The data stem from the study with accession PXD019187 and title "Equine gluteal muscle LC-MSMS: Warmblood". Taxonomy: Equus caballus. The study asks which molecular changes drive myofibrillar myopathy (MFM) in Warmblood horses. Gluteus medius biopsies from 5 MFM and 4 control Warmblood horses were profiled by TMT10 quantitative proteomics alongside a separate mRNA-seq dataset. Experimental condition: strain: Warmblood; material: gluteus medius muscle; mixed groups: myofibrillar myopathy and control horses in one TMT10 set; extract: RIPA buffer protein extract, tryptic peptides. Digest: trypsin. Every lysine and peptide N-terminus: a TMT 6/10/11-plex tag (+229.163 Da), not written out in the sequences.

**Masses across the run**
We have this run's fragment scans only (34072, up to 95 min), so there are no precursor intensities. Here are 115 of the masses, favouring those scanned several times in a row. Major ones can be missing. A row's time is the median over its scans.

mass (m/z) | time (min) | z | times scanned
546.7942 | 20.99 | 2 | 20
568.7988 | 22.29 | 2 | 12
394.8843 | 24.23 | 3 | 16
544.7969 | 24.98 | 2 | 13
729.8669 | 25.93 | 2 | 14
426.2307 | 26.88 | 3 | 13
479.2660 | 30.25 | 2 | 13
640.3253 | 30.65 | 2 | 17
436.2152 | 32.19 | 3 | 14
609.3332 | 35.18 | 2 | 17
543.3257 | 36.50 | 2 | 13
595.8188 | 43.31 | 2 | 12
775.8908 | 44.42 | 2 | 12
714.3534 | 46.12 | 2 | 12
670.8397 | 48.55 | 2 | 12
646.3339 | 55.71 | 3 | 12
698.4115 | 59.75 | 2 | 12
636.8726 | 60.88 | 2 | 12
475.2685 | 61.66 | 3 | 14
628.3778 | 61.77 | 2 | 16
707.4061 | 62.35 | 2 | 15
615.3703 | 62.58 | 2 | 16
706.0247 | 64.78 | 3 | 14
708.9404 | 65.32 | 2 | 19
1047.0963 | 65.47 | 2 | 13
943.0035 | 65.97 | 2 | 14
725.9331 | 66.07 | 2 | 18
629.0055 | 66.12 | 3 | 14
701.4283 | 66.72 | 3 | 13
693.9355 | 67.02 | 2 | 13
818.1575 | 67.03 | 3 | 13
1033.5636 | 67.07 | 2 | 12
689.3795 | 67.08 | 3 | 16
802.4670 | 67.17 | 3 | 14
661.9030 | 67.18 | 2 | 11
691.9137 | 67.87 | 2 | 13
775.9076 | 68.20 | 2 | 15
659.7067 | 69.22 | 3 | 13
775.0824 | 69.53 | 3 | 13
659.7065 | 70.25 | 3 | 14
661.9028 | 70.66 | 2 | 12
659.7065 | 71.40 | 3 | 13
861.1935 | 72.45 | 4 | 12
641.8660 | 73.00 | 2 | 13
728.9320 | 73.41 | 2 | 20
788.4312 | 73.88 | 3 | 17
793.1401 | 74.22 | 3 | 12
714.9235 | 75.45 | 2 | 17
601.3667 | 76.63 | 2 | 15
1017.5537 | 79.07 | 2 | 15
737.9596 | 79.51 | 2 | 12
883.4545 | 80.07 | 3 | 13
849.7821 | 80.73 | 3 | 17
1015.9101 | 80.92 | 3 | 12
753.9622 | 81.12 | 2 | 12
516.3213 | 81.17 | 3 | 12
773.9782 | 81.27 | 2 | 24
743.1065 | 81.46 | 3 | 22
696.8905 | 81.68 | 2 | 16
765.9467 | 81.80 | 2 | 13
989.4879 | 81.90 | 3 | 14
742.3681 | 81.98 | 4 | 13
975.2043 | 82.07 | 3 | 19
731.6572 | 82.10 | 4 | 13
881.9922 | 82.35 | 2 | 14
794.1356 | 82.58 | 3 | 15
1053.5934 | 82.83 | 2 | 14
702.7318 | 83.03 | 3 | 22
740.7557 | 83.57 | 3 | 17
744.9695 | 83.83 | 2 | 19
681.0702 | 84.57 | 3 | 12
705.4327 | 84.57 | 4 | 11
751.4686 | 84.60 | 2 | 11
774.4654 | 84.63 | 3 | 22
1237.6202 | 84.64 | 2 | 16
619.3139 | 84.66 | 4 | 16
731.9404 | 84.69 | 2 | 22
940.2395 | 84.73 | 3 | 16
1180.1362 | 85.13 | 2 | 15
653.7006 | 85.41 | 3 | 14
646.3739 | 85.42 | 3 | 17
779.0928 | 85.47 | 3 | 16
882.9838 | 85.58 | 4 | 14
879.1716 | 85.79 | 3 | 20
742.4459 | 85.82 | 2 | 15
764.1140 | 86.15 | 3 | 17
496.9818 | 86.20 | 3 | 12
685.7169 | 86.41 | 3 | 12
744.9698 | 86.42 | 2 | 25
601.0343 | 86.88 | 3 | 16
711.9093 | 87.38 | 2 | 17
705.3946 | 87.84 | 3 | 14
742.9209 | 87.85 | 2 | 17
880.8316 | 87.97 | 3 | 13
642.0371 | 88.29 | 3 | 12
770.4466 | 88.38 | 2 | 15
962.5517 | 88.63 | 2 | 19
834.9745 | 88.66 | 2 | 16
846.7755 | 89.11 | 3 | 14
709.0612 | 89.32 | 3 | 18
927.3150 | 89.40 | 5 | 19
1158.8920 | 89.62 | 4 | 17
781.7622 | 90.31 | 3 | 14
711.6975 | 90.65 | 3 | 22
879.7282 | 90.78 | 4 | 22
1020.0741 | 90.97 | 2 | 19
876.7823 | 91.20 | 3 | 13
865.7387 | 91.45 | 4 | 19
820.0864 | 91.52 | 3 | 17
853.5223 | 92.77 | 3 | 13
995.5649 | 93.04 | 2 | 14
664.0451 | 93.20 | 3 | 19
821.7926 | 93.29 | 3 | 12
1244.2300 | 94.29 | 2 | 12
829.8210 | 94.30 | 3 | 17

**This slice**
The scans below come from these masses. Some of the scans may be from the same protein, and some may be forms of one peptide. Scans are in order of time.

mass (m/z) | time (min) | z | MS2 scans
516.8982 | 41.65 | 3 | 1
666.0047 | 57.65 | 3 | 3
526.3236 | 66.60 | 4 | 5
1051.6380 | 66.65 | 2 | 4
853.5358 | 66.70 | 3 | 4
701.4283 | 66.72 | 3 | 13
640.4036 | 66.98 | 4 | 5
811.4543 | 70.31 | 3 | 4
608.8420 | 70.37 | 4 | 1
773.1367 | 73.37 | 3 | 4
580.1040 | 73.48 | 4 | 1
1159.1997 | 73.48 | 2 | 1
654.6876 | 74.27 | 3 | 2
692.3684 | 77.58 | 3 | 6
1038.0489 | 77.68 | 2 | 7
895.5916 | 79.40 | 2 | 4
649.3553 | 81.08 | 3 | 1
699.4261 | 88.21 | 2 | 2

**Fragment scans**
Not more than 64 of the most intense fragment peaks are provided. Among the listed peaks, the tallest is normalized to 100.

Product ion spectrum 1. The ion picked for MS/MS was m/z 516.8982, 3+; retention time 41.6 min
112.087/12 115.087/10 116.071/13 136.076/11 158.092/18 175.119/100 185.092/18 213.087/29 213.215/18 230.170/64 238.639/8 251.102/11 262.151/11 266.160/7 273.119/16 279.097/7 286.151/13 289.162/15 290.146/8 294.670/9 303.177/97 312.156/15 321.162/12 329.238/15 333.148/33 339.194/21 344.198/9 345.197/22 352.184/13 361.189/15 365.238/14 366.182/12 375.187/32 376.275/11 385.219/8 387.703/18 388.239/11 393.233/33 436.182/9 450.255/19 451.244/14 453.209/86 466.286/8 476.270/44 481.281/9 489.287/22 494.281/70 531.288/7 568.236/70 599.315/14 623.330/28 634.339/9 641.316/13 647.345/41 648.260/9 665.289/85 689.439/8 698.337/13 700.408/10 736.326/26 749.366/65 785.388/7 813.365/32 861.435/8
Best candidate: YTM(ox)GDAPDYDR
Match confidence: almost certain, 99%
Protein: Glutathione S-transferase (A0A3Q2I9R9)
Annotated peaks: 175.119 is y1 +R, 290.146 is y2 +D, 453.209 is y3 +Y, 568.236 is y4 +D, 665.289 is y5 +P, 333.148 is y5(2+), 736.326 is y6 +A, 393.233 is b1 +Y, 494.281 is b2 +T, 641.316 is b3 +M(ox), 698.337 is b4 +G, 813.365 is b5 +D, 158.092 is y1-NH3, 273.119 is y2-NH3, 436.182 is y3-NH3, 648.260 is y5-NH3, 476.270 is b2-H2O, 634.339 is b4-CH4SO, 749.366 is b5-CH4SO, 365.238 is a1, 466.286 is a2, 185.092 is PD-CO internal, 213.087 is PD internal, 251.102 is DY-CO internal, 279.097 is DY internal, 112.087 is R-NH3 immonium, 136.076 is Y immonium, 230.170 is tag ion

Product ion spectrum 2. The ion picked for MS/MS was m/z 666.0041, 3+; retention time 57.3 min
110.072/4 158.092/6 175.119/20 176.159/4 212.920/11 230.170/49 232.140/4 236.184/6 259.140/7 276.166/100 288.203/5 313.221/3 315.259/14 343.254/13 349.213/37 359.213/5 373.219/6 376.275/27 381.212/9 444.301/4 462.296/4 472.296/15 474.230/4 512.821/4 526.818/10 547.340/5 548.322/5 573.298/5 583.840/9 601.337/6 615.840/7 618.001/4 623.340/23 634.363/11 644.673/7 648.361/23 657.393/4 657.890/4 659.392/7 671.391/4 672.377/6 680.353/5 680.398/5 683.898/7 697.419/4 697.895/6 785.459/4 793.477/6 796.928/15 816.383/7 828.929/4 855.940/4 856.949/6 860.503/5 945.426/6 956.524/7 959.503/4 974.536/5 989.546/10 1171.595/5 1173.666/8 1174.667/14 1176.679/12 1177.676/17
Best candidate: IRM(ox)DILENEVM(ox)DTR
Match confidence: highly likely, 90%
Protein: Glutathione S-transferase (A0A3Q2I9R9)
Annotated peaks: 175.119 is y1 +R, 276.166 is y2 +T, 343.254 is b1 +I, 381.212 is b4(2+) +RM(ox)D, 615.840 is b8(2+), 680.353 is b9(2+) +E, 158.092 is y1-NH3, 259.140 is y2-NH3, 474.230 is y4-CH4SO, 573.298 is y5-CH4SO, 816.383 is y7-CH4SO, 945.426 is y8-CH4SO, 1171.595 is y10-CH4SO, 697.419 is b4-CH4SO, 315.259 is a1, 644.673 is precursor-CH4SO(3+), 230.170 is tag ion

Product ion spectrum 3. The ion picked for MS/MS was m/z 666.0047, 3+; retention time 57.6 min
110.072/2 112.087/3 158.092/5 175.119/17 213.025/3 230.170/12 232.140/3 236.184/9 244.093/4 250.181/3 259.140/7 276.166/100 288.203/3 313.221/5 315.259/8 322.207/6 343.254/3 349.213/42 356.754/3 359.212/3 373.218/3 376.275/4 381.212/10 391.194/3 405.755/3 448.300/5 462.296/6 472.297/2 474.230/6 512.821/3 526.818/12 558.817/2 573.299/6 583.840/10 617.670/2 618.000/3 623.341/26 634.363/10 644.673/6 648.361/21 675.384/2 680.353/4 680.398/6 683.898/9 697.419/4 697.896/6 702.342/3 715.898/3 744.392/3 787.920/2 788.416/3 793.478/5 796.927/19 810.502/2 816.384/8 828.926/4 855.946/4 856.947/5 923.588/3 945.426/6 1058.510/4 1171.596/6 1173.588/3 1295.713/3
The same precursor as scan 2 and at about the same time. Recurring here: that scan's b1, b4(2+), b9(2+), y1 and y2.
Best candidate: IRM(ox)DILENEVM(ox)DTR
Match confidence: almost certain, 99%
Protein: Glutathione S-transferase (A0A3Q2I9R9)
Annotated peaks: 175.119 is y1 +R, 276.166 is y2 +T, 391.194 is y3 +D, 343.254 is b1 +I, 250.181 is b2(2+) +R, 381.212 is b4(2+) +M(ox)D, 558.817 is b7(2+) +ILE, 680.353 is b9(2+) +NE, 158.092 is y1-NH3, 259.140 is y2-NH3, 474.230 is y4-CH4SO, 573.299 is y5-CH4SO, 702.342 is y6-CH4SO, 816.384 is y7-CH4SO, 945.426 is y8-CH4SO, 1058.510 is y9-CH4SO, 1171.596 is y10-CH4SO, 697.419 is b4-CH4SO, 744.392 is b4-NH3, 810.502 is b5-CH4SO, 923.588 is b6-CH4SO, 1295.713 is b9-CH4SO, 315.259 is a1, 644.673 is precursor-CH4SO(3+), 112.087 is R-NH3 immonium, 230.170 is tag ion

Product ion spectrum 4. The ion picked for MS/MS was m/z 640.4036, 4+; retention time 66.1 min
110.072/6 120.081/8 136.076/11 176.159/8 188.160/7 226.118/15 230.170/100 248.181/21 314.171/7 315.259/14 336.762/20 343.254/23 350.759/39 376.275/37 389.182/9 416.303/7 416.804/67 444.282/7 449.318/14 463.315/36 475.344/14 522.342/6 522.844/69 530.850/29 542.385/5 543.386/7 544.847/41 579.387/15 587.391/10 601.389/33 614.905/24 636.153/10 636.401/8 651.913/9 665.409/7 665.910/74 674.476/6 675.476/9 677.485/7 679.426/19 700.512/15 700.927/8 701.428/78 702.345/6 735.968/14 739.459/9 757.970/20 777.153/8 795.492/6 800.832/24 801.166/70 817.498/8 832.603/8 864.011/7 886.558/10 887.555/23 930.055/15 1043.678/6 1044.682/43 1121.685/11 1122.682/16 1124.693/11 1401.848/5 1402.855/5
Best candidate: LKPQYLEALPDKVK
Match confidence: almost certain, 99%
Protein: Glutathione S-transferase (A0A3Q2I9R9)
Annotated peaks: 376.275 is y1 +K, 475.344 is y2 +V, 832.603 is y3 +K, 416.804 is y3(2+), 1044.682 is y5 +PD, 522.844 is y5(2+), 579.387 is y6(2+) +L, 614.905 is y7(2+) +A, 679.426 is y8(2+) +E, 735.968 is y9(2+) +L, 817.498 is y10(2+) +Y, 930.055 is y12(2+) +PQ, 739.459 is y13(3+) +K, 343.254 is b1 +L, 700.512 is b2 +K, 350.759 is b2(2+), 463.315 is b4(2+) +PQ, 544.847 is b5(2+) +Y, 601.389 is b6(2+) +L, 665.910 is b7(2+) +E, 1401.848 is b8 +A, 701.428 is b8(2+), 757.970 is b9(2+) +L, 864.011 is b11(2+) +PD, 315.259 is a1, 636.153 is precursor-NH3(4+), 226.118 is PQ internal, 314.171 is LEA internal, 389.182 is PQY internal, 702.345 is PQYLEA internal, 136.076 is Y immonium, 230.170 is tag ion, 636.401 is precursor-NH3(4+)+i, 1402.855 is b8+i

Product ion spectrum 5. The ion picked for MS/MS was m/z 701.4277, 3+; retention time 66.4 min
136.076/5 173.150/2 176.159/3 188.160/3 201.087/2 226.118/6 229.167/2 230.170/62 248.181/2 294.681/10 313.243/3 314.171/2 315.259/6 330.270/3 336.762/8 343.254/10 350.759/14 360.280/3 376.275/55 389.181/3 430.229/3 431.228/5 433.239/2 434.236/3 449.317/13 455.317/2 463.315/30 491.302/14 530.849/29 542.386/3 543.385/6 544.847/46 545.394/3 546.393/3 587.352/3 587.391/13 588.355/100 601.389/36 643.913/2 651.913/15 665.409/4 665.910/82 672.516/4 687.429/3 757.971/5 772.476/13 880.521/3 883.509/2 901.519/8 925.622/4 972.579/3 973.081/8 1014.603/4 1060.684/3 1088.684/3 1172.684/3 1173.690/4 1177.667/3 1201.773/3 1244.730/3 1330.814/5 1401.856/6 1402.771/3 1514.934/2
Relative to scan 4, this peptide measures about 456.32 Da lighter. Recurring here: scan 4's b2(2+), b4(2+), b5(2+), b6(2+), b7(2+), b8, b9(2+) and y1. Moved by the same mass, divided by the ion's charge: scan 4's y5 to 588.355 (y3 here), y5(2+) to 294.681 (y3(2+) here), y13(3+) to 587.352 (y11(3+) here).
Best candidate: LKPQYLEALPDK
Match confidence: almost certain, 99%
Protein: Glutathione S-transferase (A0A3Q2I9R9)
Annotated peaks: 376.275 is y1 +K, 491.302 is y2 +D, 588.355 is y3 +P, 294.681 is y3(2+), 772.476 is y5 +AL, 901.519 is y6 +E, 1014.603 is y7 +L, 1177.667 is y8 +Y, 1402.771 is y10 +PQ, 880.521 is y11(2+) +K, 587.352 is y11(3+), 343.254 is b1 +L, 350.759 is b2(2+) +K, 925.622 is b4 +PQ, 463.315 is b4(2+), 1088.684 is b5 +Y, 544.847 is b5(2+), 1201.773 is b6 +L, 601.389 is b6(2+), 1330.814 is b7 +E, 665.910 is b7(2+), 1401.856 is b8 +A, 1514.934 is b9 +L, 757.971 is b9(2+), 883.509 is y6-H2O, 315.259 is a1, 672.516 is a2, 1060.684 is a5, 201.087 is EA internal, 226.118 is PQ internal, 314.171 is LEA internal, 389.181 is PQY internal, 455.317 is KP internal, 136.076 is Y immonium, 230.170 is tag ion

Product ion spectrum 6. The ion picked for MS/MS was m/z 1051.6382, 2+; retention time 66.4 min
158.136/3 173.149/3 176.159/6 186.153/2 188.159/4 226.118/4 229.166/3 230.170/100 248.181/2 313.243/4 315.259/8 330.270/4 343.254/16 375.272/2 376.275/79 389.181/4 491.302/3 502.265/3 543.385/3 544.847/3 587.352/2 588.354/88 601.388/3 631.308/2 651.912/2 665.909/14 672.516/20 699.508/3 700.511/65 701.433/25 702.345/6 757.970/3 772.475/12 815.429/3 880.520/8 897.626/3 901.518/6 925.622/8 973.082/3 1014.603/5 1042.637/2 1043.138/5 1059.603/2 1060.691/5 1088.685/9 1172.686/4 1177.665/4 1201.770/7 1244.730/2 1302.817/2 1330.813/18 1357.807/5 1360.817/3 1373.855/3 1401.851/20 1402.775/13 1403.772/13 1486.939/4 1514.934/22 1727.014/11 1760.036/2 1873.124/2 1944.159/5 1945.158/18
The same neutral mass as scan 5, at another charge and at about the same time. Recurring here: that scan's y2, y3, y5, y6, y7, y8, y10 and y11(2+).
Best candidate: LKPQYLEALPDK
Match confidence: almost certain, 99%
Protein: Glutathione S-transferase (A0A3Q2I9R9)
Annotated peaks: 376.275 is y1 +K, 491.302 is y2 +D, 588.354 is y3 +P, 701.433 is y4 +L, 772.475 is y5 +A, 901.518 is y6 +E, 1014.603 is y7 +L, 1177.665 is y8 +Y, 1402.775 is y10 +PQ, 1760.036 is y11 +K, 880.520 is y11(2+), 343.254 is b1 +L, 700.511 is b2 +K, 925.622 is b4 +PQ, 1088.685 is b5 +Y, 1201.770 is b6 +L, 601.388 is b6(2+), 1330.813 is b7 +E, 665.909 is b7(2+), 1401.851 is b8 +A, 1514.934 is b9 +L, 757.970 is b9(2+), 1727.014 is b11 +PD, 315.259 is a1, 672.516 is a2, 897.626 is a4, 1060.691 is a5, 1302.817 is a7, 1373.855 is a8, 1486.939 is a9, 1042.637 is precursor-H2O(2+), 1043.138 is precursor-NH3(2+), 226.118 is PQ internal, 389.181 is PQY internal, 502.265 is PQYL internal, 631.308 is PQYLE internal, 702.345 is PQYLEA internal, 230.170 is tag ion, 1403.772 is y10+i

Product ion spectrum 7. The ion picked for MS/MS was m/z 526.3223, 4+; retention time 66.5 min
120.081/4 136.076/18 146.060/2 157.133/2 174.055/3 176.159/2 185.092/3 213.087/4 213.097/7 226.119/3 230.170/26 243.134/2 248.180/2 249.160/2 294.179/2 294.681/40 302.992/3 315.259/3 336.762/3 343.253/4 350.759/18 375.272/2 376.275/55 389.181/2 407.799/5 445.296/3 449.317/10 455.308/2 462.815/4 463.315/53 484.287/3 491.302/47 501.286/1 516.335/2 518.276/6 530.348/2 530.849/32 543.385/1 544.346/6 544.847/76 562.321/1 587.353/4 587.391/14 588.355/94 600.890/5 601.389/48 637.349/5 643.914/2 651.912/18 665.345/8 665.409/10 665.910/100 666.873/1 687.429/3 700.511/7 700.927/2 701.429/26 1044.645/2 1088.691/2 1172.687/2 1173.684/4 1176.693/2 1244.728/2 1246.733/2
The same neutral mass as scan 5, in a different charge state and at about the same time. Recurring here: that scan's b5(2+), b6(2+), b7(2+), y1, y2, y3, y3(2+) and y11(3+).
Best candidate: LKPQYLEALPDK
Match confidence: almost certain, 99%
Protein: Glutathione S-transferase (A0A3Q2I9R9)
Annotated peaks: 376.275 is y1 +K, 491.302 is y2 +D, 588.355 is y3 +P, 294.681 is y3(2+), 587.353 is y11(3+), 343.253 is b1 +L, 700.511 is b2 +K, 350.759 is b2(2+), 463.315 is b4(2+) +PQ, 1088.691 is b5 +Y, 544.847 is b5(2+), 601.389 is b6(2+) +L, 665.910 is b7(2+) +E, 315.259 is a1, 701.429 is precursor(3+), 185.092 is PD-CO internal, 213.087 is PD internal, 226.119 is PQ internal, 243.134 is LE internal, 389.181 is PQY internal, 136.076 is Y immonium, 230.170 is tag ion

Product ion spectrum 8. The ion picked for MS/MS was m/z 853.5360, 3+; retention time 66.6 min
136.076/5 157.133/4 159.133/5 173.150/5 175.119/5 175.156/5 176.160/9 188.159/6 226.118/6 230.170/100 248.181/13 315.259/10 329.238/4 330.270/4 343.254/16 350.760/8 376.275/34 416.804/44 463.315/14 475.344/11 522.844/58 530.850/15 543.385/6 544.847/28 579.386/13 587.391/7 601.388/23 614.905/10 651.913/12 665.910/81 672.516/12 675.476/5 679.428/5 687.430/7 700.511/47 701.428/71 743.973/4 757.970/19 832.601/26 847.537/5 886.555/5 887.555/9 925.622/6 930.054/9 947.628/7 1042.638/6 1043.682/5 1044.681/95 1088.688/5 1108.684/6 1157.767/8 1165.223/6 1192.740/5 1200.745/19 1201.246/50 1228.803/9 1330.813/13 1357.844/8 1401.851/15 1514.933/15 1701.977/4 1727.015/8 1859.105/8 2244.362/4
Same neutral mass as scan 4, in a different charge state. The peaks in common include that scan's y3, y3(2+), y5, y5(2+), y6(2+), y7(2+), y8(2+) and y12(2+).
Best candidate: LKPQYLEALPDKVK
Match confidence: almost certain, 99%
Protein: Glutathione S-transferase (A0A3Q2I9R9)
Annotated peaks: 376.275 is y1 +K, 475.344 is y2 +V, 832.601 is y3 +K, 416.804 is y3(2+), 947.628 is y4 +D, 1044.681 is y5 +P, 522.844 is y5(2+), 1157.767 is y6 +L, 579.386 is y6(2+), 1228.803 is y7 +A, 614.905 is y7(2+), 1357.844 is y8 +E, 679.428 is y8(2+), 1859.105 is y12, 930.054 is y12(2+), 1108.684 is y13(2+) +K, 343.254 is b1 +L, 700.511 is b2 +K, 350.760 is b2(2+), 925.622 is b4 +PQ, 463.315 is b4(2+), 1088.688 is b5 +Y, 544.847 is b5(2+), 601.388 is b6(2+) +L, 1330.813 is b7 +E, 665.910 is b7(2+), 1401.851 is b8 +A, 701.428 is b8(2+), 1514.933 is b9 +L, 757.970 is b9(2+), 1727.015 is b11 +PD, 1042.638 is b12(2+) +K, 315.259 is a1, 672.516 is a2, 847.537 is precursor-H2O(3+), 226.118 is PQ internal, 136.076 is Y immonium, 230.170 is tag ion

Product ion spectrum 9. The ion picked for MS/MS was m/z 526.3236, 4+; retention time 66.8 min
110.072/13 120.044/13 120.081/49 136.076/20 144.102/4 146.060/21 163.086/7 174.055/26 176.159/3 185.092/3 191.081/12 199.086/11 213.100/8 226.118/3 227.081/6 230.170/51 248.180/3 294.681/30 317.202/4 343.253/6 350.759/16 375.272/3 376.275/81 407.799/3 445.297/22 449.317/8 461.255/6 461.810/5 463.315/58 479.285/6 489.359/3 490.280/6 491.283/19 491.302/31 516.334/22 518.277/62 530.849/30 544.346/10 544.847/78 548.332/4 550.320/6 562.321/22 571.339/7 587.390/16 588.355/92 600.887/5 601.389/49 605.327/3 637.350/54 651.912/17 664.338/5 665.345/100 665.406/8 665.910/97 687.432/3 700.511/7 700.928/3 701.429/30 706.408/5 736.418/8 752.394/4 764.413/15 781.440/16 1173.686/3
Same neutral mass as scan 6, at another charge and at about the same time. Recurring here: scan 6's b1, b2, b6(2+), b7(2+), y1, y2 and y3.
Best candidate: LKPQYLEALPDK
Match confidence: almost certain, 99%
Protein: Glutathione S-transferase (A0A3Q2I9R9)
Annotated peaks: 376.275 is y1 +K, 491.302 is y2 +D, 588.355 is y3 +P, 294.681 is y3(2+), 343.253 is b1 +L, 700.511 is b2 +K, 350.759 is b2(2+), 463.315 is b4(2+) +PQ, 544.847 is b5(2+) +Y, 601.389 is b6(2+) +L, 665.910 is b7(2+) +E, 701.429 is precursor(3+), 226.118 is PQ internal, 136.076 is Y immonium, 230.170 is tag ion

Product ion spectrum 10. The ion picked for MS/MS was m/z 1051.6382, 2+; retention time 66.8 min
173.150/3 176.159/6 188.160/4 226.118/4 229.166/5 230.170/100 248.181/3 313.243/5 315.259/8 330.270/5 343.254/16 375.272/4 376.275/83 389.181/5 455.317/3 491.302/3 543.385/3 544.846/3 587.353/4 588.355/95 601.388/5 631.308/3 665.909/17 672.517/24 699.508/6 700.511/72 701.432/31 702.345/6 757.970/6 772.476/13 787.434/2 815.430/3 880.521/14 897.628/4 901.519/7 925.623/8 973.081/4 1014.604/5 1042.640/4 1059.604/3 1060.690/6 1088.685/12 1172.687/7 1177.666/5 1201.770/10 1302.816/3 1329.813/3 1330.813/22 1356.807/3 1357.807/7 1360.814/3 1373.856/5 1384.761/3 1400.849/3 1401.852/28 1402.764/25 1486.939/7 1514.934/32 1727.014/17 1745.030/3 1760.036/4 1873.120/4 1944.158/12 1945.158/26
Same precursor as scan 6 and at about the same time. The peaks in common include that scan's y3, y4, y5, y6, y7, y8, y11 and y11(2+).
Best candidate: LKPQYLEALPDK
Match confidence: almost certain, 99%
Protein: Glutathione S-transferase (A0A3Q2I9R9)
Annotated peaks: 376.275 is y1 +K, 491.302 is y2 +D, 588.355 is y3 +P, 701.432 is y4 +L, 772.476 is y5 +A, 901.519 is y6 +E, 1014.604 is y7 +L, 1177.666 is y8 +Y, 1760.036 is y11 +KPQ, 880.521 is y11(2+), 343.254 is b1 +L, 700.511 is b2 +K, 925.623 is b4 +PQ, 1088.685 is b5 +Y, 1201.770 is b6 +L, 601.388 is b6(2+), 1330.813 is b7 +E, 665.909 is b7(2+), 1401.852 is b8 +A, 1514.934 is b9 +L, 757.970 is b9(2+), 1727.014 is b11 +PD, 1384.761 is y10-H2O, 315.259 is a1, 672.517 is a2, 897.628 is a4, 1060.690 is a5, 1302.816 is a7, 1373.856 is a8, 1486.939 is a9, 1042.640 is precursor-H2O(2+), 226.118 is PQ internal, 389.181 is PQY internal, 455.317 is KP internal, 631.308 is PQYLE internal, 702.345 is PQYLEA internal, 230.170 is tag ion

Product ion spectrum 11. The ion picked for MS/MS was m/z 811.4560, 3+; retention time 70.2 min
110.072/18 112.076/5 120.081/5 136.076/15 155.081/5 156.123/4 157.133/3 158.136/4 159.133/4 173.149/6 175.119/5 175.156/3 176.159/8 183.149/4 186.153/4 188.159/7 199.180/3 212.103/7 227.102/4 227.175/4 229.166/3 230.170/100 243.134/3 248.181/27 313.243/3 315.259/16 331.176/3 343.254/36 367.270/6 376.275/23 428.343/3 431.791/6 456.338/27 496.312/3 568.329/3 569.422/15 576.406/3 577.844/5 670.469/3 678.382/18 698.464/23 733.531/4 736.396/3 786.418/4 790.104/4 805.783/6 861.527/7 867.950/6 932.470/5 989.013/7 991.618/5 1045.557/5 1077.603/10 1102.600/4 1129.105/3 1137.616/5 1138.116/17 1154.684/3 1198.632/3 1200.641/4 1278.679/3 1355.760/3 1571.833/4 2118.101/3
Best candidate: LLLEYTDSNYEEKK
Match confidence: almost certain, 99%
Protein: Glutathione S-transferase (A0A3Q2I9R9)
Annotated peaks: 376.275 is y1 +K, 733.531 is y2 +K, 367.270 is y2(2+), 431.791 is y3(2+) +E, 991.618 is y4 +E, 496.312 is y4(2+), 1154.684 is y5 +Y, 577.844 is y5(2+), 1355.760 is y7 +SN, 678.382 is y7(2+), 1571.833 is y9 +TD, 786.418 is y9(2+), 867.950 is y10(2+) +Y, 932.470 is y11(2+) +E, 989.013 is y12(2+) +L, 1045.557 is y13(2+) +L, 343.254 is b1 +L, 456.338 is b2 +L, 569.422 is b3 +L, 698.464 is b4 +E, 861.527 is b5 +Y, 1077.603 is b7 +TD, 1278.679 is b9 +SN, 315.259 is a1, 428.343 is a2, 670.469 is a4, 805.783 is precursor-NH3(3+), 199.180 is LL-CO internal, 227.175 is LL internal, 243.134 is LE internal, 136.076 is Y immonium, 230.170 is tag ion

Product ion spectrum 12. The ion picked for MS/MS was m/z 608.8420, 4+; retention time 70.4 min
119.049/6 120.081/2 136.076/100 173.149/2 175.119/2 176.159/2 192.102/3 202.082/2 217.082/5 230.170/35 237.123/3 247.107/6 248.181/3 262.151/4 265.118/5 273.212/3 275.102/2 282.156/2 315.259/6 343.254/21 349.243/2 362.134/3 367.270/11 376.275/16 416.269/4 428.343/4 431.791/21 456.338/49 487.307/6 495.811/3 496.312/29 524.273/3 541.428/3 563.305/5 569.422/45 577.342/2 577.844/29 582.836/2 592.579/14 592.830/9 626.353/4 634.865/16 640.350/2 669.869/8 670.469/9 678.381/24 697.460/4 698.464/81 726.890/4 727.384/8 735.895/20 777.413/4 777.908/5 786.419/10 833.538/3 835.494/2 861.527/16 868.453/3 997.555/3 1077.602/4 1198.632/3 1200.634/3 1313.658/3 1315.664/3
The same neutral mass as scan 11, at another charge and at about the same time. Shared peaks include that scan's b7, y1, y2(2+), y3(2+), y4(2+), y5(2+), y7(2+) and y9(2+).
Best candidate: LLLEYTDSNYEEKK
Match confidence: almost certain, 99%
Protein: Glutathione S-transferase (A0A3Q2I9R9)
Annotated peaks: 376.275 is y1 +K, 367.270 is y2(2+) +K, 431.791 is y3(2+) +E, 496.312 is y4(2+) +E, 577.844 is y5(2+) +Y, 634.865 is y6(2+) +N, 678.381 is y7(2+) +S, 735.895 is y8(2+) +D, 786.419 is y9(2+) +T, 343.254 is b1 +L, 456.338 is b2 +L, 569.422 is b3 +L, 698.464 is b4 +E, 861.527 is b5 +Y, 1077.602 is b7 +TD, 487.307 is y4-H2O(2+), 626.353 is y6-NH3(2+), 669.869 is y7-NH3(2+), 726.890 is y8-H2O(2+), 727.384 is y8-NH3(2+), 777.413 is y9-H2O(2+), 777.908 is y9-NH3(2+), 315.259 is a1, 428.343 is a2, 541.428 is a3, 670.469 is a4, 833.538 is a5, 202.082 is SN internal, 217.082 is TD internal, 237.123 is YT-CO internal, 247.107 is YT-H2O internal, 265.118 is YT internal, 136.076 is Y immonium, 230.170 is tag ion

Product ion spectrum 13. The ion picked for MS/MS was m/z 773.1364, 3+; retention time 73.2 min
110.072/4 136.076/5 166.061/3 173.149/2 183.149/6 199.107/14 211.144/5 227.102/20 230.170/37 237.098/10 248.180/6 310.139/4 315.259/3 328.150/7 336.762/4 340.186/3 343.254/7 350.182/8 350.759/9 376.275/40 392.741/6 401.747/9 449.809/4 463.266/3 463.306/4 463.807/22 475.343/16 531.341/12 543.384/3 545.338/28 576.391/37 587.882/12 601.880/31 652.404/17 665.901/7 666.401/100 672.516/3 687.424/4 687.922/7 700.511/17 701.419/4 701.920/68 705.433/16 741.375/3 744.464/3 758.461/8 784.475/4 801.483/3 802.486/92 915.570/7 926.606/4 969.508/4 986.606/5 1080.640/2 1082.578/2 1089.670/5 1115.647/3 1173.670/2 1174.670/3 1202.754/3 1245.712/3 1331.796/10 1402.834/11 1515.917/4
Best candidate: LKPEYLEALPETVK
Match confidence: almost certain, 99%
Protein: a variant or close relative of Glutathione S-transferase (A0A3Q2I9R9)
Annotated peaks: 376.275 is y1 +K, 475.343 is y2 +V, 576.391 is y3 +T, 705.433 is y4 +E, 802.486 is y5 +P, 401.747 is y5(2+), 915.570 is y6 +L, 986.606 is y7 +A, 1115.647 is y8 +E, 343.254 is b1 +L, 700.511 is b2 +K, 350.759 is b2(2+), 926.606 is b4 +PE, 463.807 is b4(2+), 1089.670 is b5 +Y, 545.338 is b5(2+), 1202.754 is b6 +L, 601.880 is b6(2+), 1331.796 is b7 +E, 666.401 is b7(2+), 1402.834 is b8 +A, 701.920 is b8(2+), 1515.917 is b9 +L, 758.461 is b9(2+), 687.424 is y4-H2O, 784.475 is y5-H2O, 392.741 is y5-H2O(2+), 315.259 is a1, 672.516 is a2, 183.149 is LP-CO internal, 199.107 is PE-CO internal, 211.144 is LP internal, 227.102 is PE internal, 310.139 is PET-H2O internal, 328.150 is PET internal, 340.186 is LPE internal, 136.076 is Y immonium, 230.170 is tag ion

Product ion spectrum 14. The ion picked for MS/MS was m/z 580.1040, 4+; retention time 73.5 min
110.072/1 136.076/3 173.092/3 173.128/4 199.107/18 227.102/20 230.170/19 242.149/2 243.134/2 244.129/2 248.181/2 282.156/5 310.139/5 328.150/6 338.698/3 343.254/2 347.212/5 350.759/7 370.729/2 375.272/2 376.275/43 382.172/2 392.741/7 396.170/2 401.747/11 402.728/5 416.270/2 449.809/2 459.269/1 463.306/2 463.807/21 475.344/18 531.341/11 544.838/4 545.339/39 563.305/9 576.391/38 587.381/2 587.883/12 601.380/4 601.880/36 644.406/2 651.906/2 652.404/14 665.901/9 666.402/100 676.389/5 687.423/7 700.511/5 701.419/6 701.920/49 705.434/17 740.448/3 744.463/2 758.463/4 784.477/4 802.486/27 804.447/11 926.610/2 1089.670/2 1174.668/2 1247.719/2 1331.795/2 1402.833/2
The same neutral mass as scan 13, at another charge and at about the same time. The peaks in common include scan 13's b8(2+), b9(2+), y1, y2, y3, y4, y5 and y5(2+).
Best candidate: LKPEYLEALPETVK
Match confidence: almost certain, 99%
Protein: a variant or close relative of Glutathione S-transferase (A0A3Q2I9R9)
Annotated peaks: 376.275 is y1 +K, 475.344 is y2 +V, 576.391 is y3 +T, 705.434 is y4 +E, 802.486 is y5 +P, 401.747 is y5(2+), 343.254 is b1 +L, 700.511 is b2 +K, 350.759 is b2(2+), 926.610 is b4 +PE, 463.807 is b4(2+), 1089.670 is b5 +Y, 545.339 is b5(2+), 601.880 is b6(2+) +L, 1331.795 is b7 +E, 666.402 is b7(2+), 1402.833 is b8 +A, 701.920 is b8(2+), 758.463 is b9(2+) +L, 687.423 is y4-H2O, 784.477 is y5-H2O, 392.741 is y5-H2O(2+), 199.107 is PE-CO internal, 227.102 is PE internal, 243.134 is LE internal, 310.139 is PET-H2O internal, 328.150 is PET internal, 136.076 is Y immonium, 230.170 is tag ion

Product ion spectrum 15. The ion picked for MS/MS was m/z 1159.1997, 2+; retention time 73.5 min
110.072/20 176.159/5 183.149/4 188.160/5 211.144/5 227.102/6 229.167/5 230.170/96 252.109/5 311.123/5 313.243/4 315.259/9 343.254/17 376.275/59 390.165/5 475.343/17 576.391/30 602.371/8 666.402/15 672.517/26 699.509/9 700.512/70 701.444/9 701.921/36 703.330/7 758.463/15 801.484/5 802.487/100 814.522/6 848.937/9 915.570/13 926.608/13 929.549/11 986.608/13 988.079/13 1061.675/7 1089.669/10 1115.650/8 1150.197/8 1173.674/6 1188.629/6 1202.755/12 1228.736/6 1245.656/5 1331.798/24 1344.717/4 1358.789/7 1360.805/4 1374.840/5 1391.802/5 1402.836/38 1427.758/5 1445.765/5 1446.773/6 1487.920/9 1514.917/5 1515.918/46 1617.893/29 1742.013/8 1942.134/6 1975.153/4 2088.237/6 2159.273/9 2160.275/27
The same neutral mass as scan 14, in a different charge state and at about the same time. Shared peaks include that scan's b7(2+), b8, b8(2+), b9(2+), y1, y2, y3 and y5.
Best candidate: LKPEYLEALPETVK
Match confidence: almost certain, 99%
Protein: a variant or close relative of Glutathione S-transferase (A0A3Q2I9R9)
Annotated peaks: 376.275 is y1 +K, 475.343 is y2 +V, 576.391 is y3 +T, 802.487 is y5 +PE, 915.570 is y6 +L, 986.608 is y7 +A, 1115.650 is y8 +E, 1228.736 is y9 +L, 1391.802 is y10 +Y, 1617.893 is y12 +PE, 1975.153 is y13 +K, 988.079 is y13(2+), 343.254 is b1 +L, 700.512 is b2 +K, 926.608 is b4 +PE, 1089.669 is b5 +Y, 1202.755 is b6 +L, 1331.798 is b7 +E, 666.402 is b7(2+), 1402.836 is b8 +A, 701.921 is b8(2+), 1515.918 is b9 +L, 758.463 is b9(2+), 1742.013 is b11 +PE, 1942.134 is b13 +TV, 315.259 is a1, 672.517 is a2, 1061.675 is a5, 1374.840 is a8, 1487.920 is a9, 1150.197 is precursor-H2O(2+), 183.149 is LP-CO internal, 211.144 is LP internal, 227.102 is PE internal, 390.165 is PEY internal, 703.330 is PEYLEA internal, 230.170 is tag ion

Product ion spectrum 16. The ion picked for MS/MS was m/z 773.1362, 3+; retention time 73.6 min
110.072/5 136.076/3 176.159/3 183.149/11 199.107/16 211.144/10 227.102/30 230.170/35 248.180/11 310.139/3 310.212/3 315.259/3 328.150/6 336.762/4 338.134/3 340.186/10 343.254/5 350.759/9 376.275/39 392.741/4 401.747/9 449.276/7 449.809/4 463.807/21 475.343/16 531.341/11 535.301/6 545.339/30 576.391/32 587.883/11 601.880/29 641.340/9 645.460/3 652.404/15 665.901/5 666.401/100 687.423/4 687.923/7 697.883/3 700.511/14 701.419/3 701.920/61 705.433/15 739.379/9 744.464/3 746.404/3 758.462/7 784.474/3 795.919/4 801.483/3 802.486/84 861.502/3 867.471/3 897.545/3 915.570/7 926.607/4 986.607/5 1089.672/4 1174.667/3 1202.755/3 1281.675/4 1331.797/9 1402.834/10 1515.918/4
Same neutral mass as scan 14, in a different charge state and at about the same time. The peaks in common include that scan's b8(2+), b9(2+), y1, y2, y3, y4, y5 and y5(2+).
Best candidate: LKPEYLEALPETVK
Match confidence: almost certain, 99%
Protein: a variant or close relative of Glutathione S-transferase (A0A3Q2I9R9)
Annotated peaks: 376.275 is y1 +K, 475.343 is y2 +V, 576.391 is y3 +T, 705.433 is y4 +E, 802.486 is y5 +P, 401.747 is y5(2+), 915.570 is y6 +L, 986.607 is y7 +A, 343.254 is b1 +L, 700.511 is b2 +K, 350.759 is b2(2+), 926.607 is b4 +PE, 463.807 is b4(2+), 1089.672 is b5 +Y, 545.339 is b5(2+), 1202.755 is b6 +L, 601.880 is b6(2+), 1331.797 is b7 +E, 666.401 is b7(2+), 1402.834 is b8 +A, 701.920 is b8(2+), 1515.918 is b9 +L, 758.462 is b9(2+), 687.423 is y4-H2O, 784.474 is y5-H2O, 392.741 is y5-H2O(2+), 315.259 is a1, 183.149 is LP-CO internal, 199.107 is PE-CO internal, 211.144 is LP internal, 227.102 is PE internal, 310.139 is PET-H2O internal, 328.150 is PET internal, 340.186 is LPE internal, 136.076 is Y immonium, 230.170 is tag ion

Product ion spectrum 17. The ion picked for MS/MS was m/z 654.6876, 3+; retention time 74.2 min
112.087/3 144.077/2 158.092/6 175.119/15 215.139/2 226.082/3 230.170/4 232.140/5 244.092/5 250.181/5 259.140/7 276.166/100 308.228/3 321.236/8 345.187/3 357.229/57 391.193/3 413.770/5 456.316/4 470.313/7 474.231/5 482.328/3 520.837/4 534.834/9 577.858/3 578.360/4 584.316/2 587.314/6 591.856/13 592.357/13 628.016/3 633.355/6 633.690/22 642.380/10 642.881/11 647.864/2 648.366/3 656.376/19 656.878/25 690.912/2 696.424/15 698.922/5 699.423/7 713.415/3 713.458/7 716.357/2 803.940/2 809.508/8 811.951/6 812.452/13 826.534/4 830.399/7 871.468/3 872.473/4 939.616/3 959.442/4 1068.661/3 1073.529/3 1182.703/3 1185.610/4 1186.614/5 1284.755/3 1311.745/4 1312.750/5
Best candidate: IRVDILENEIM(ox)DTR
Match confidence: almost certain, 99%
Protein: a variant or close relative of Glutathione S-transferase (A0A3Q2I9R9)
Annotated peaks: 175.119 is y1 +R, 276.166 is y2 +T, 391.193 is y3 +D, 250.181 is b2(2+) +IR, 357.229 is b4(2+) +VD, 826.534 is b5 +I, 413.770 is b5(2+), 939.616 is b6 +L, 470.313 is b6(2+), 1068.661 is b7 +E, 534.834 is b7(2+), 1182.703 is b8 +N, 591.856 is b8(2+), 1311.745 is b9 +E, 656.376 is b9(2+), 158.092 is y1-NH3, 259.140 is y2-NH3, 474.231 is y4-CH4SO, 587.314 is y5-CH4SO, 716.357 is y6-CH4SO, 830.399 is y7-CH4SO, 959.442 is y8-CH4SO, 1185.610 is y10-CH4SO, 482.328 is b2-NH3, 696.424 is b4-NH3, 809.508 is b5-NH3, 647.864 is b9-NH3(2+), 633.355 is precursor-CH4SO(3+), 226.082 is EN-H2O internal, 244.092 is EN internal, 112.087 is R-NH3 immonium, 230.170 is tag ion, 592.357 is b8(2+)+i, 648.366 is b9-NH3(2+)+i, 656.878 is b9(2+)+i, 1186.614 is y10-CH4SO+i, 1312.750 is b9+i

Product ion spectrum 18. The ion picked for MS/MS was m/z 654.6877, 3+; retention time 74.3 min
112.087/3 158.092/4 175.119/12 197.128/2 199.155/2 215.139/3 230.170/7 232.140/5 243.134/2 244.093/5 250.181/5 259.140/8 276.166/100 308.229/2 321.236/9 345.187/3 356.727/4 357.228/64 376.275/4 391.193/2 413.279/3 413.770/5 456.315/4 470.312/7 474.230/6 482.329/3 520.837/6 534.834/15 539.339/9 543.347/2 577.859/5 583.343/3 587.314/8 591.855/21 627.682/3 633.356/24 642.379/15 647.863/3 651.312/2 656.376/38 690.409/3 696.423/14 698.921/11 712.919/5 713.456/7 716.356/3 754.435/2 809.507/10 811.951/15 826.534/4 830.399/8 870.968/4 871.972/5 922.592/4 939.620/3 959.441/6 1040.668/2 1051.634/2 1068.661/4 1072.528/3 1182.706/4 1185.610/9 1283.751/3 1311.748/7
Same precursor as scan 17 and at about the same time. Recurring here: scan 17's b7(2+), b8, b8(2+), b9, b9(2+), y1, y2 and y3.
Best candidate: IRVDILENEIM(ox)DTR
Match confidence: almost certain, 99%
Protein: a variant or close relative of Glutathione S-transferase (A0A3Q2I9R9)
Annotated peaks: 175.119 is y1 +R, 276.166 is y2 +T, 391.193 is y3 +D, 651.312 is y5 +IM(ox), 250.181 is b2(2+) +IR, 713.456 is b4 +VD, 357.228 is b4(2+), 826.534 is b5 +I, 413.770 is b5(2+), 939.620 is b6 +L, 470.312 is b6(2+), 1068.661 is b7 +E, 534.834 is b7(2+), 1182.706 is b8 +N, 591.855 is b8(2+), 1311.748 is b9 +E, 656.376 is b9(2+), 712.919 is b10(2+) +I, 158.092 is y1-NH3, 259.140 is y2-NH3, 474.230 is y4-CH4SO, 587.314 is y5-CH4SO, 716.356 is y6-CH4SO, 830.399 is y7-CH4SO, 959.441 is y8-CH4SO, 1072.528 is y9-CH4SO, 1185.610 is y10-CH4SO, 482.329 is b2-NH3, 696.423 is b4-NH3, 809.507 is b5-NH3, 922.592 is b6-NH3, 1051.634 is b7-NH3, 583.343 is b8-NH3(2+), 647.863 is b9-NH3(2+), 1040.668 is a7, 1283.751 is a9, 633.356 is precursor-CH4SO(3+), 215.139 is LE-CO internal, 243.134 is LE internal, 244.093 is EN internal, 112.087 is R-NH3 immonium, 230.170 is tag ion

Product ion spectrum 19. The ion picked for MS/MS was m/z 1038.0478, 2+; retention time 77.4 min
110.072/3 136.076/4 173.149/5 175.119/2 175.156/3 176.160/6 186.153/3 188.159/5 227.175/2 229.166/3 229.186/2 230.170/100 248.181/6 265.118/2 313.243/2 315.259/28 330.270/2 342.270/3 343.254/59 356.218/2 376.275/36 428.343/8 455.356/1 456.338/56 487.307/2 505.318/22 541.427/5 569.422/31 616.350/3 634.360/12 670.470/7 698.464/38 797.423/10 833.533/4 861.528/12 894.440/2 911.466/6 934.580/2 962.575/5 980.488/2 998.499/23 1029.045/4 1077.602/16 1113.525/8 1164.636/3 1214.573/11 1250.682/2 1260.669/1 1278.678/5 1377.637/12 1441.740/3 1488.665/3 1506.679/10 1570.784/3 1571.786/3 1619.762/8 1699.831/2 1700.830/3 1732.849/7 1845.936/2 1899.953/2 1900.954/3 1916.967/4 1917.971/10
Relative to scan 12, this peptide measures about 357.26 Da lighter. Shared peaks include that scan's b1, b2, b3, b4, b5, b7 and y1.
Best candidate: LLLEYTDSNYEEK
Match confidence: almost certain, 99%
Protein: Glutathione S-transferase (A0A3Q2I9R9)
Annotated peaks: 376.275 is y1 +K, 505.318 is y2 +E, 634.360 is y3 +E, 797.423 is y4 +Y, 911.466 is y5 +N, 998.499 is y6 +S, 1113.525 is y7 +D, 1214.573 is y8 +T, 1377.637 is y9 +Y, 1506.679 is y10 +E, 1619.762 is y11 +L, 1732.849 is y12 +L, 343.254 is b1 +L, 456.338 is b2 +L, 569.422 is b3 +L, 698.464 is b4 +E, 861.528 is b5 +Y, 962.575 is b6 +T, 1077.602 is b7 +D, 1164.636 is b8 +S, 1278.678 is b9 +N, 1441.740 is b10 +Y, 1570.784 is b11 +E, 1699.831 is b12 +E, 487.307 is y2-H2O, 616.350 is y3-H2O, 894.440 is y5-NH3, 980.488 is y6-H2O, 1488.665 is y10-H2O, 1260.669 is b9-H2O, 315.259 is a1, 428.343 is a2, 541.427 is a3, 670.470 is a4, 833.533 is a5, 934.580 is a6, 1250.682 is a9, 1029.045 is precursor-H2O(2+), 227.175 is LL internal, 265.118 is YT internal, 356.218 is LLE internal, 136.076 is Y immonium, 230.170 is tag ion, 1571.786 is b11+i, 1700.830 is b12+i

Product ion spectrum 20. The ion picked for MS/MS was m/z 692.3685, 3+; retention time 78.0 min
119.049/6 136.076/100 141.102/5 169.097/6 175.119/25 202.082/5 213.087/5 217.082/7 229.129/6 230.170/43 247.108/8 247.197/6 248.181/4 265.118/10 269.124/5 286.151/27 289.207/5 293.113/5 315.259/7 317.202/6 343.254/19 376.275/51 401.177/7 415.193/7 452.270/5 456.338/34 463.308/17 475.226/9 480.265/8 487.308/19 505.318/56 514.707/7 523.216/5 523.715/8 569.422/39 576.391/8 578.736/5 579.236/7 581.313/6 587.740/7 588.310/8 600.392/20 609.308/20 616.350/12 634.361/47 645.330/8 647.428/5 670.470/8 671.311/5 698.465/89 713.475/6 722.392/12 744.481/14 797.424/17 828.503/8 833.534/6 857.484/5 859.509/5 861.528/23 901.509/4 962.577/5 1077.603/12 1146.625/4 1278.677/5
The same neutral mass as scan 19, at another charge. Recurring here: that scan's b5, b6, b7, b9, y1, y2, y3 and y4.
Best candidate: LLLEYTDSNYEEK
Match confidence: almost certain, 99%
Protein: Glutathione S-transferase (A0A3Q2I9R9)
Annotated peaks: 376.275 is y1 +K, 505.318 is y2 +E, 634.361 is y3 +E, 797.424 is y4 +Y, 343.254 is b1 +L, 456.338 is b2 +L, 569.422 is b3 +L, 698.465 is b4 +E, 861.528 is b5 +Y, 962.577 is b6 +T, 1077.603 is b7 +D, 1278.677 is b9 +SN, 487.308 is y2-H2O, 616.350 is y3-H2O, 1146.625 is b8-H2O, 315.259 is a1, 670.470 is a4, 833.534 is a5, 202.082 is SN internal, 217.082 is TD internal, 247.108 is YT-H2O internal, 265.118 is YT internal, 293.113 is EY internal, 136.076 is Y immonium, 230.170 is tag ion

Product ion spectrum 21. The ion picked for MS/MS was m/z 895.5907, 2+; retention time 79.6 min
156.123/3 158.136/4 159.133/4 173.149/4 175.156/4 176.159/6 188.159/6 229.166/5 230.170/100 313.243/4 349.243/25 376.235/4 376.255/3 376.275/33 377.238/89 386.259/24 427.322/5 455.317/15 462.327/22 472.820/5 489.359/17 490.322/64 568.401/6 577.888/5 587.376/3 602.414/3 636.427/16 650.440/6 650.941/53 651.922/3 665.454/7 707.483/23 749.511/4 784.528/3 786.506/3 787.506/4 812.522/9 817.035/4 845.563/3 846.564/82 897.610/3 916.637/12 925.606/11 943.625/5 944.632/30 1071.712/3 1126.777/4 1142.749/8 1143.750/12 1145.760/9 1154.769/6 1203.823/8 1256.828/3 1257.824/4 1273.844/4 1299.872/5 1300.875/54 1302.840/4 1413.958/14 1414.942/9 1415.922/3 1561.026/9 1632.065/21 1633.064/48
Best candidate: FLPKPLFLK
Match confidence: almost certain, 99%
Protein: Glutathione S-transferase (A0A3Q2I9R9)
Annotated peaks: 376.275 is y1 +K, 489.359 is y2 +L, 636.427 is y3 +F, 749.511 is y4 +L, 846.564 is y5 +P, 1203.823 is y6 +K, 602.414 is y6(2+), 1300.875 is y7 +P, 650.941 is y7(2+), 1413.958 is y8 +L, 707.483 is y8(2+), 377.238 is b1 +F, 490.322 is b2 +L, 587.376 is b3 +P, 944.632 is b4 +K, 472.820 is b4(2+), 1154.769 is b6 +PL, 577.888 is b6(2+), 349.243 is a1, 462.327 is a2, 916.637 is a4, 1126.777 is a6, 427.322 is PK-CO internal, 455.317 is PK internal, 568.401 is LPK internal, 665.454 is LPKP internal, 812.522 is PKPLF internal, 925.606 is PKPLFL internal, 230.170 is tag ion

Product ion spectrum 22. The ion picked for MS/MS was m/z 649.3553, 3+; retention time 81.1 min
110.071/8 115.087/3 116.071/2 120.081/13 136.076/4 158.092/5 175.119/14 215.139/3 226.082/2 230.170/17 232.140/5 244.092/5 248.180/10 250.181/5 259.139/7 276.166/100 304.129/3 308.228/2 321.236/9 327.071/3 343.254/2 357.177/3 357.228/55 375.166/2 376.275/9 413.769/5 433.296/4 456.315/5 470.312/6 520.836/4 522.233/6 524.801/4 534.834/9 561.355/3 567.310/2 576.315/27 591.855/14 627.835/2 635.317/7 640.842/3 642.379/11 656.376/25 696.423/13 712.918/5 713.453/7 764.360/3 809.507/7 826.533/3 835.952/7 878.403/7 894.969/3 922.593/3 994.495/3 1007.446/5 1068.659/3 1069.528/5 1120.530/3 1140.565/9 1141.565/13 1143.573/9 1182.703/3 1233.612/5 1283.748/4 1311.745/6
Against scan 17, the neutral mass is about 16.00 Da lighter. Shared peaks include scan 17's b7, b7(2+), b8, b8(2+), b9, b9(2+), y1 and y2.
Best candidate: IRVDILENEIMDTR
Match confidence: almost certain, 99%
Protein: a variant or close relative of Glutathione S-transferase (A0A3Q2I9R9)
Annotated peaks: 175.119 is y1 +R, 276.166 is y2 +T, 522.233 is y4 +MD, 635.317 is y5 +I, 764.360 is y6 +E, 878.403 is y7 +N, 1007.446 is y8 +E, 1120.530 is y9 +L, 1233.612 is y10 +I, 343.254 is b1 +I, 250.181 is b2(2+) +R, 713.453 is b4 +VD, 357.228 is b4(2+), 826.533 is b5 +I, 413.769 is b5(2+), 470.312 is b6(2+) +L, 1068.659 is b7 +E, 534.834 is b7(2+), 1182.703 is b8 +N, 591.855 is b8(2+), 1311.745 is b9 +E, 656.376 is b9(2+), 712.918 is b10(2+) +I, 835.952 is b12(2+) +MD, 158.092 is y1-NH3, 259.139 is y2-NH3, 696.423 is b4-NH3, 809.507 is b5-NH3, 922.593 is b6-NH3, 1283.748 is a9, 226.082 is EN-H2O internal, 244.092 is EN internal, 357.177 is LEN internal, 230.170 is tag ion

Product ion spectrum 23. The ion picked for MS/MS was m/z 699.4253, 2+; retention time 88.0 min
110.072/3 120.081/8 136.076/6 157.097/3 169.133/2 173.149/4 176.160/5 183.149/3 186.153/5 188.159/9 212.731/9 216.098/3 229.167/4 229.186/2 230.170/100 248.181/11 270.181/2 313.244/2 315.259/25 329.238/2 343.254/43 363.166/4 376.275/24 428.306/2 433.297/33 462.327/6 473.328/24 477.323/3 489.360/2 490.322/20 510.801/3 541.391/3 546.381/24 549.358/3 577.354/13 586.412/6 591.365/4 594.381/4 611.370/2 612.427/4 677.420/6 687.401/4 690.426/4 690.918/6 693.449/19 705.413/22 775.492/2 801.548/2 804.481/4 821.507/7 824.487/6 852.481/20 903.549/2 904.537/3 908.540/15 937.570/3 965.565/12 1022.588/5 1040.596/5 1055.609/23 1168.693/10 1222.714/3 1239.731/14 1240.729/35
Best candidate: LFSQFLGK
Match confidence: almost certain, 99%
Protein: Glutathione S-transferase (A0A3Q2I9R9)
Annotated peaks: 376.275 is y1 +K, 433.297 is y2 +G, 546.381 is y3 +L, 693.449 is y4 +F, 821.507 is y5 +Q, 908.540 is y6 +S, 1055.609 is y7 +F, 343.254 is b1 +L, 490.322 is b2 +F, 577.354 is b3 +S, 705.413 is b4 +Q, 852.481 is b5 +F, 965.565 is b6 +L, 1022.588 is b7 +G, 804.481 is y5-NH3, 687.401 is b4-H2O, 315.259 is a1, 462.327 is a2, 549.358 is a3, 677.420 is a4, 824.487 is a5, 937.570 is a6, 690.426 is precursor-H2O(2+), 690.918 is precursor-NH3(2+), 216.098 is SQ internal, 363.166 is FSQ internal, 120.081 is F immonium, 230.170 is tag ion

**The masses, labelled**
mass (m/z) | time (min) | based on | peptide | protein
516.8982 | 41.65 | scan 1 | YTM(ox)GDAPDYDR | Glutathione S-transferase (A0A3Q2I9R9)
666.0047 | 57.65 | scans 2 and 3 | IRM(ox)DILENEVM(ox)DTR | Glutathione S-transferase (A0A3Q2I9R9)
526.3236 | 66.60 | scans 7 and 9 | LKPQYLEALPDK | Glutathione S-transferase (A0A3Q2I9R9)
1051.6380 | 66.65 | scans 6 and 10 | LKPQYLEALPDK | Glutathione S-transferase (A0A3Q2I9R9)
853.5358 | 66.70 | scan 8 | LKPQYLEALPDKVK | Glutathione S-transferase (A0A3Q2I9R9)
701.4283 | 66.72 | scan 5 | LKPQYLEALPDK | Glutathione S-transferase (A0A3Q2I9R9)
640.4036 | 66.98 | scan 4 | LKPQYLEALPDKVK | Glutathione S-transferase (A0A3Q2I9R9)
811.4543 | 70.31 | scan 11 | LLLEYTDSNYEEKK | Glutathione S-transferase (A0A3Q2I9R9)
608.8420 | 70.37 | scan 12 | LLLEYTDSNYEEKK | Glutathione S-transferase (A0A3Q2I9R9)
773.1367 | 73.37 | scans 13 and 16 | LKPEYLEALPETVK | a variant or close relative of Glutathione S-transferase (A0A3Q2I9R9)
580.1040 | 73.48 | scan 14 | LKPEYLEALPETVK | a variant or close relative of Glutathione S-transferase (A0A3Q2I9R9)
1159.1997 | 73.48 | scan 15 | LKPEYLEALPETVK | a variant or close relative of Glutathione S-transferase (A0A3Q2I9R9)
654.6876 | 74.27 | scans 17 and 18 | IRVDILENEIM(ox)DTR | a variant or close relative of Glutathione S-transferase (A0A3Q2I9R9)
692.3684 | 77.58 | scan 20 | LLLEYTDSNYEEK | Glutathione S-transferase (A0A3Q2I9R9)
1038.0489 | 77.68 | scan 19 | LLLEYTDSNYEEK | Glutathione S-transferase (A0A3Q2I9R9)
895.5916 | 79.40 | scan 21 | FLPKPLFLK | Glutathione S-transferase (A0A3Q2I9R9)
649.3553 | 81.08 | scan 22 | IRVDILENEIMDTR | a variant or close relative of Glutathione S-transferase (A0A3Q2I9R9)
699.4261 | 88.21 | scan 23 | LFSQFLGK | Glutathione S-transferase (A0A3Q2I9R9)

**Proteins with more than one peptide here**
- Scans 1, 2, 3, 4, 5, 6, 7, 8, 9, 10, 11, 12, 13, 14, 15, 16, 17, 18, 19, 20, 21, 22 and 23: 10 peptides of Glutathione S-transferase (A0A3Q2I9R9) or of its close relatives.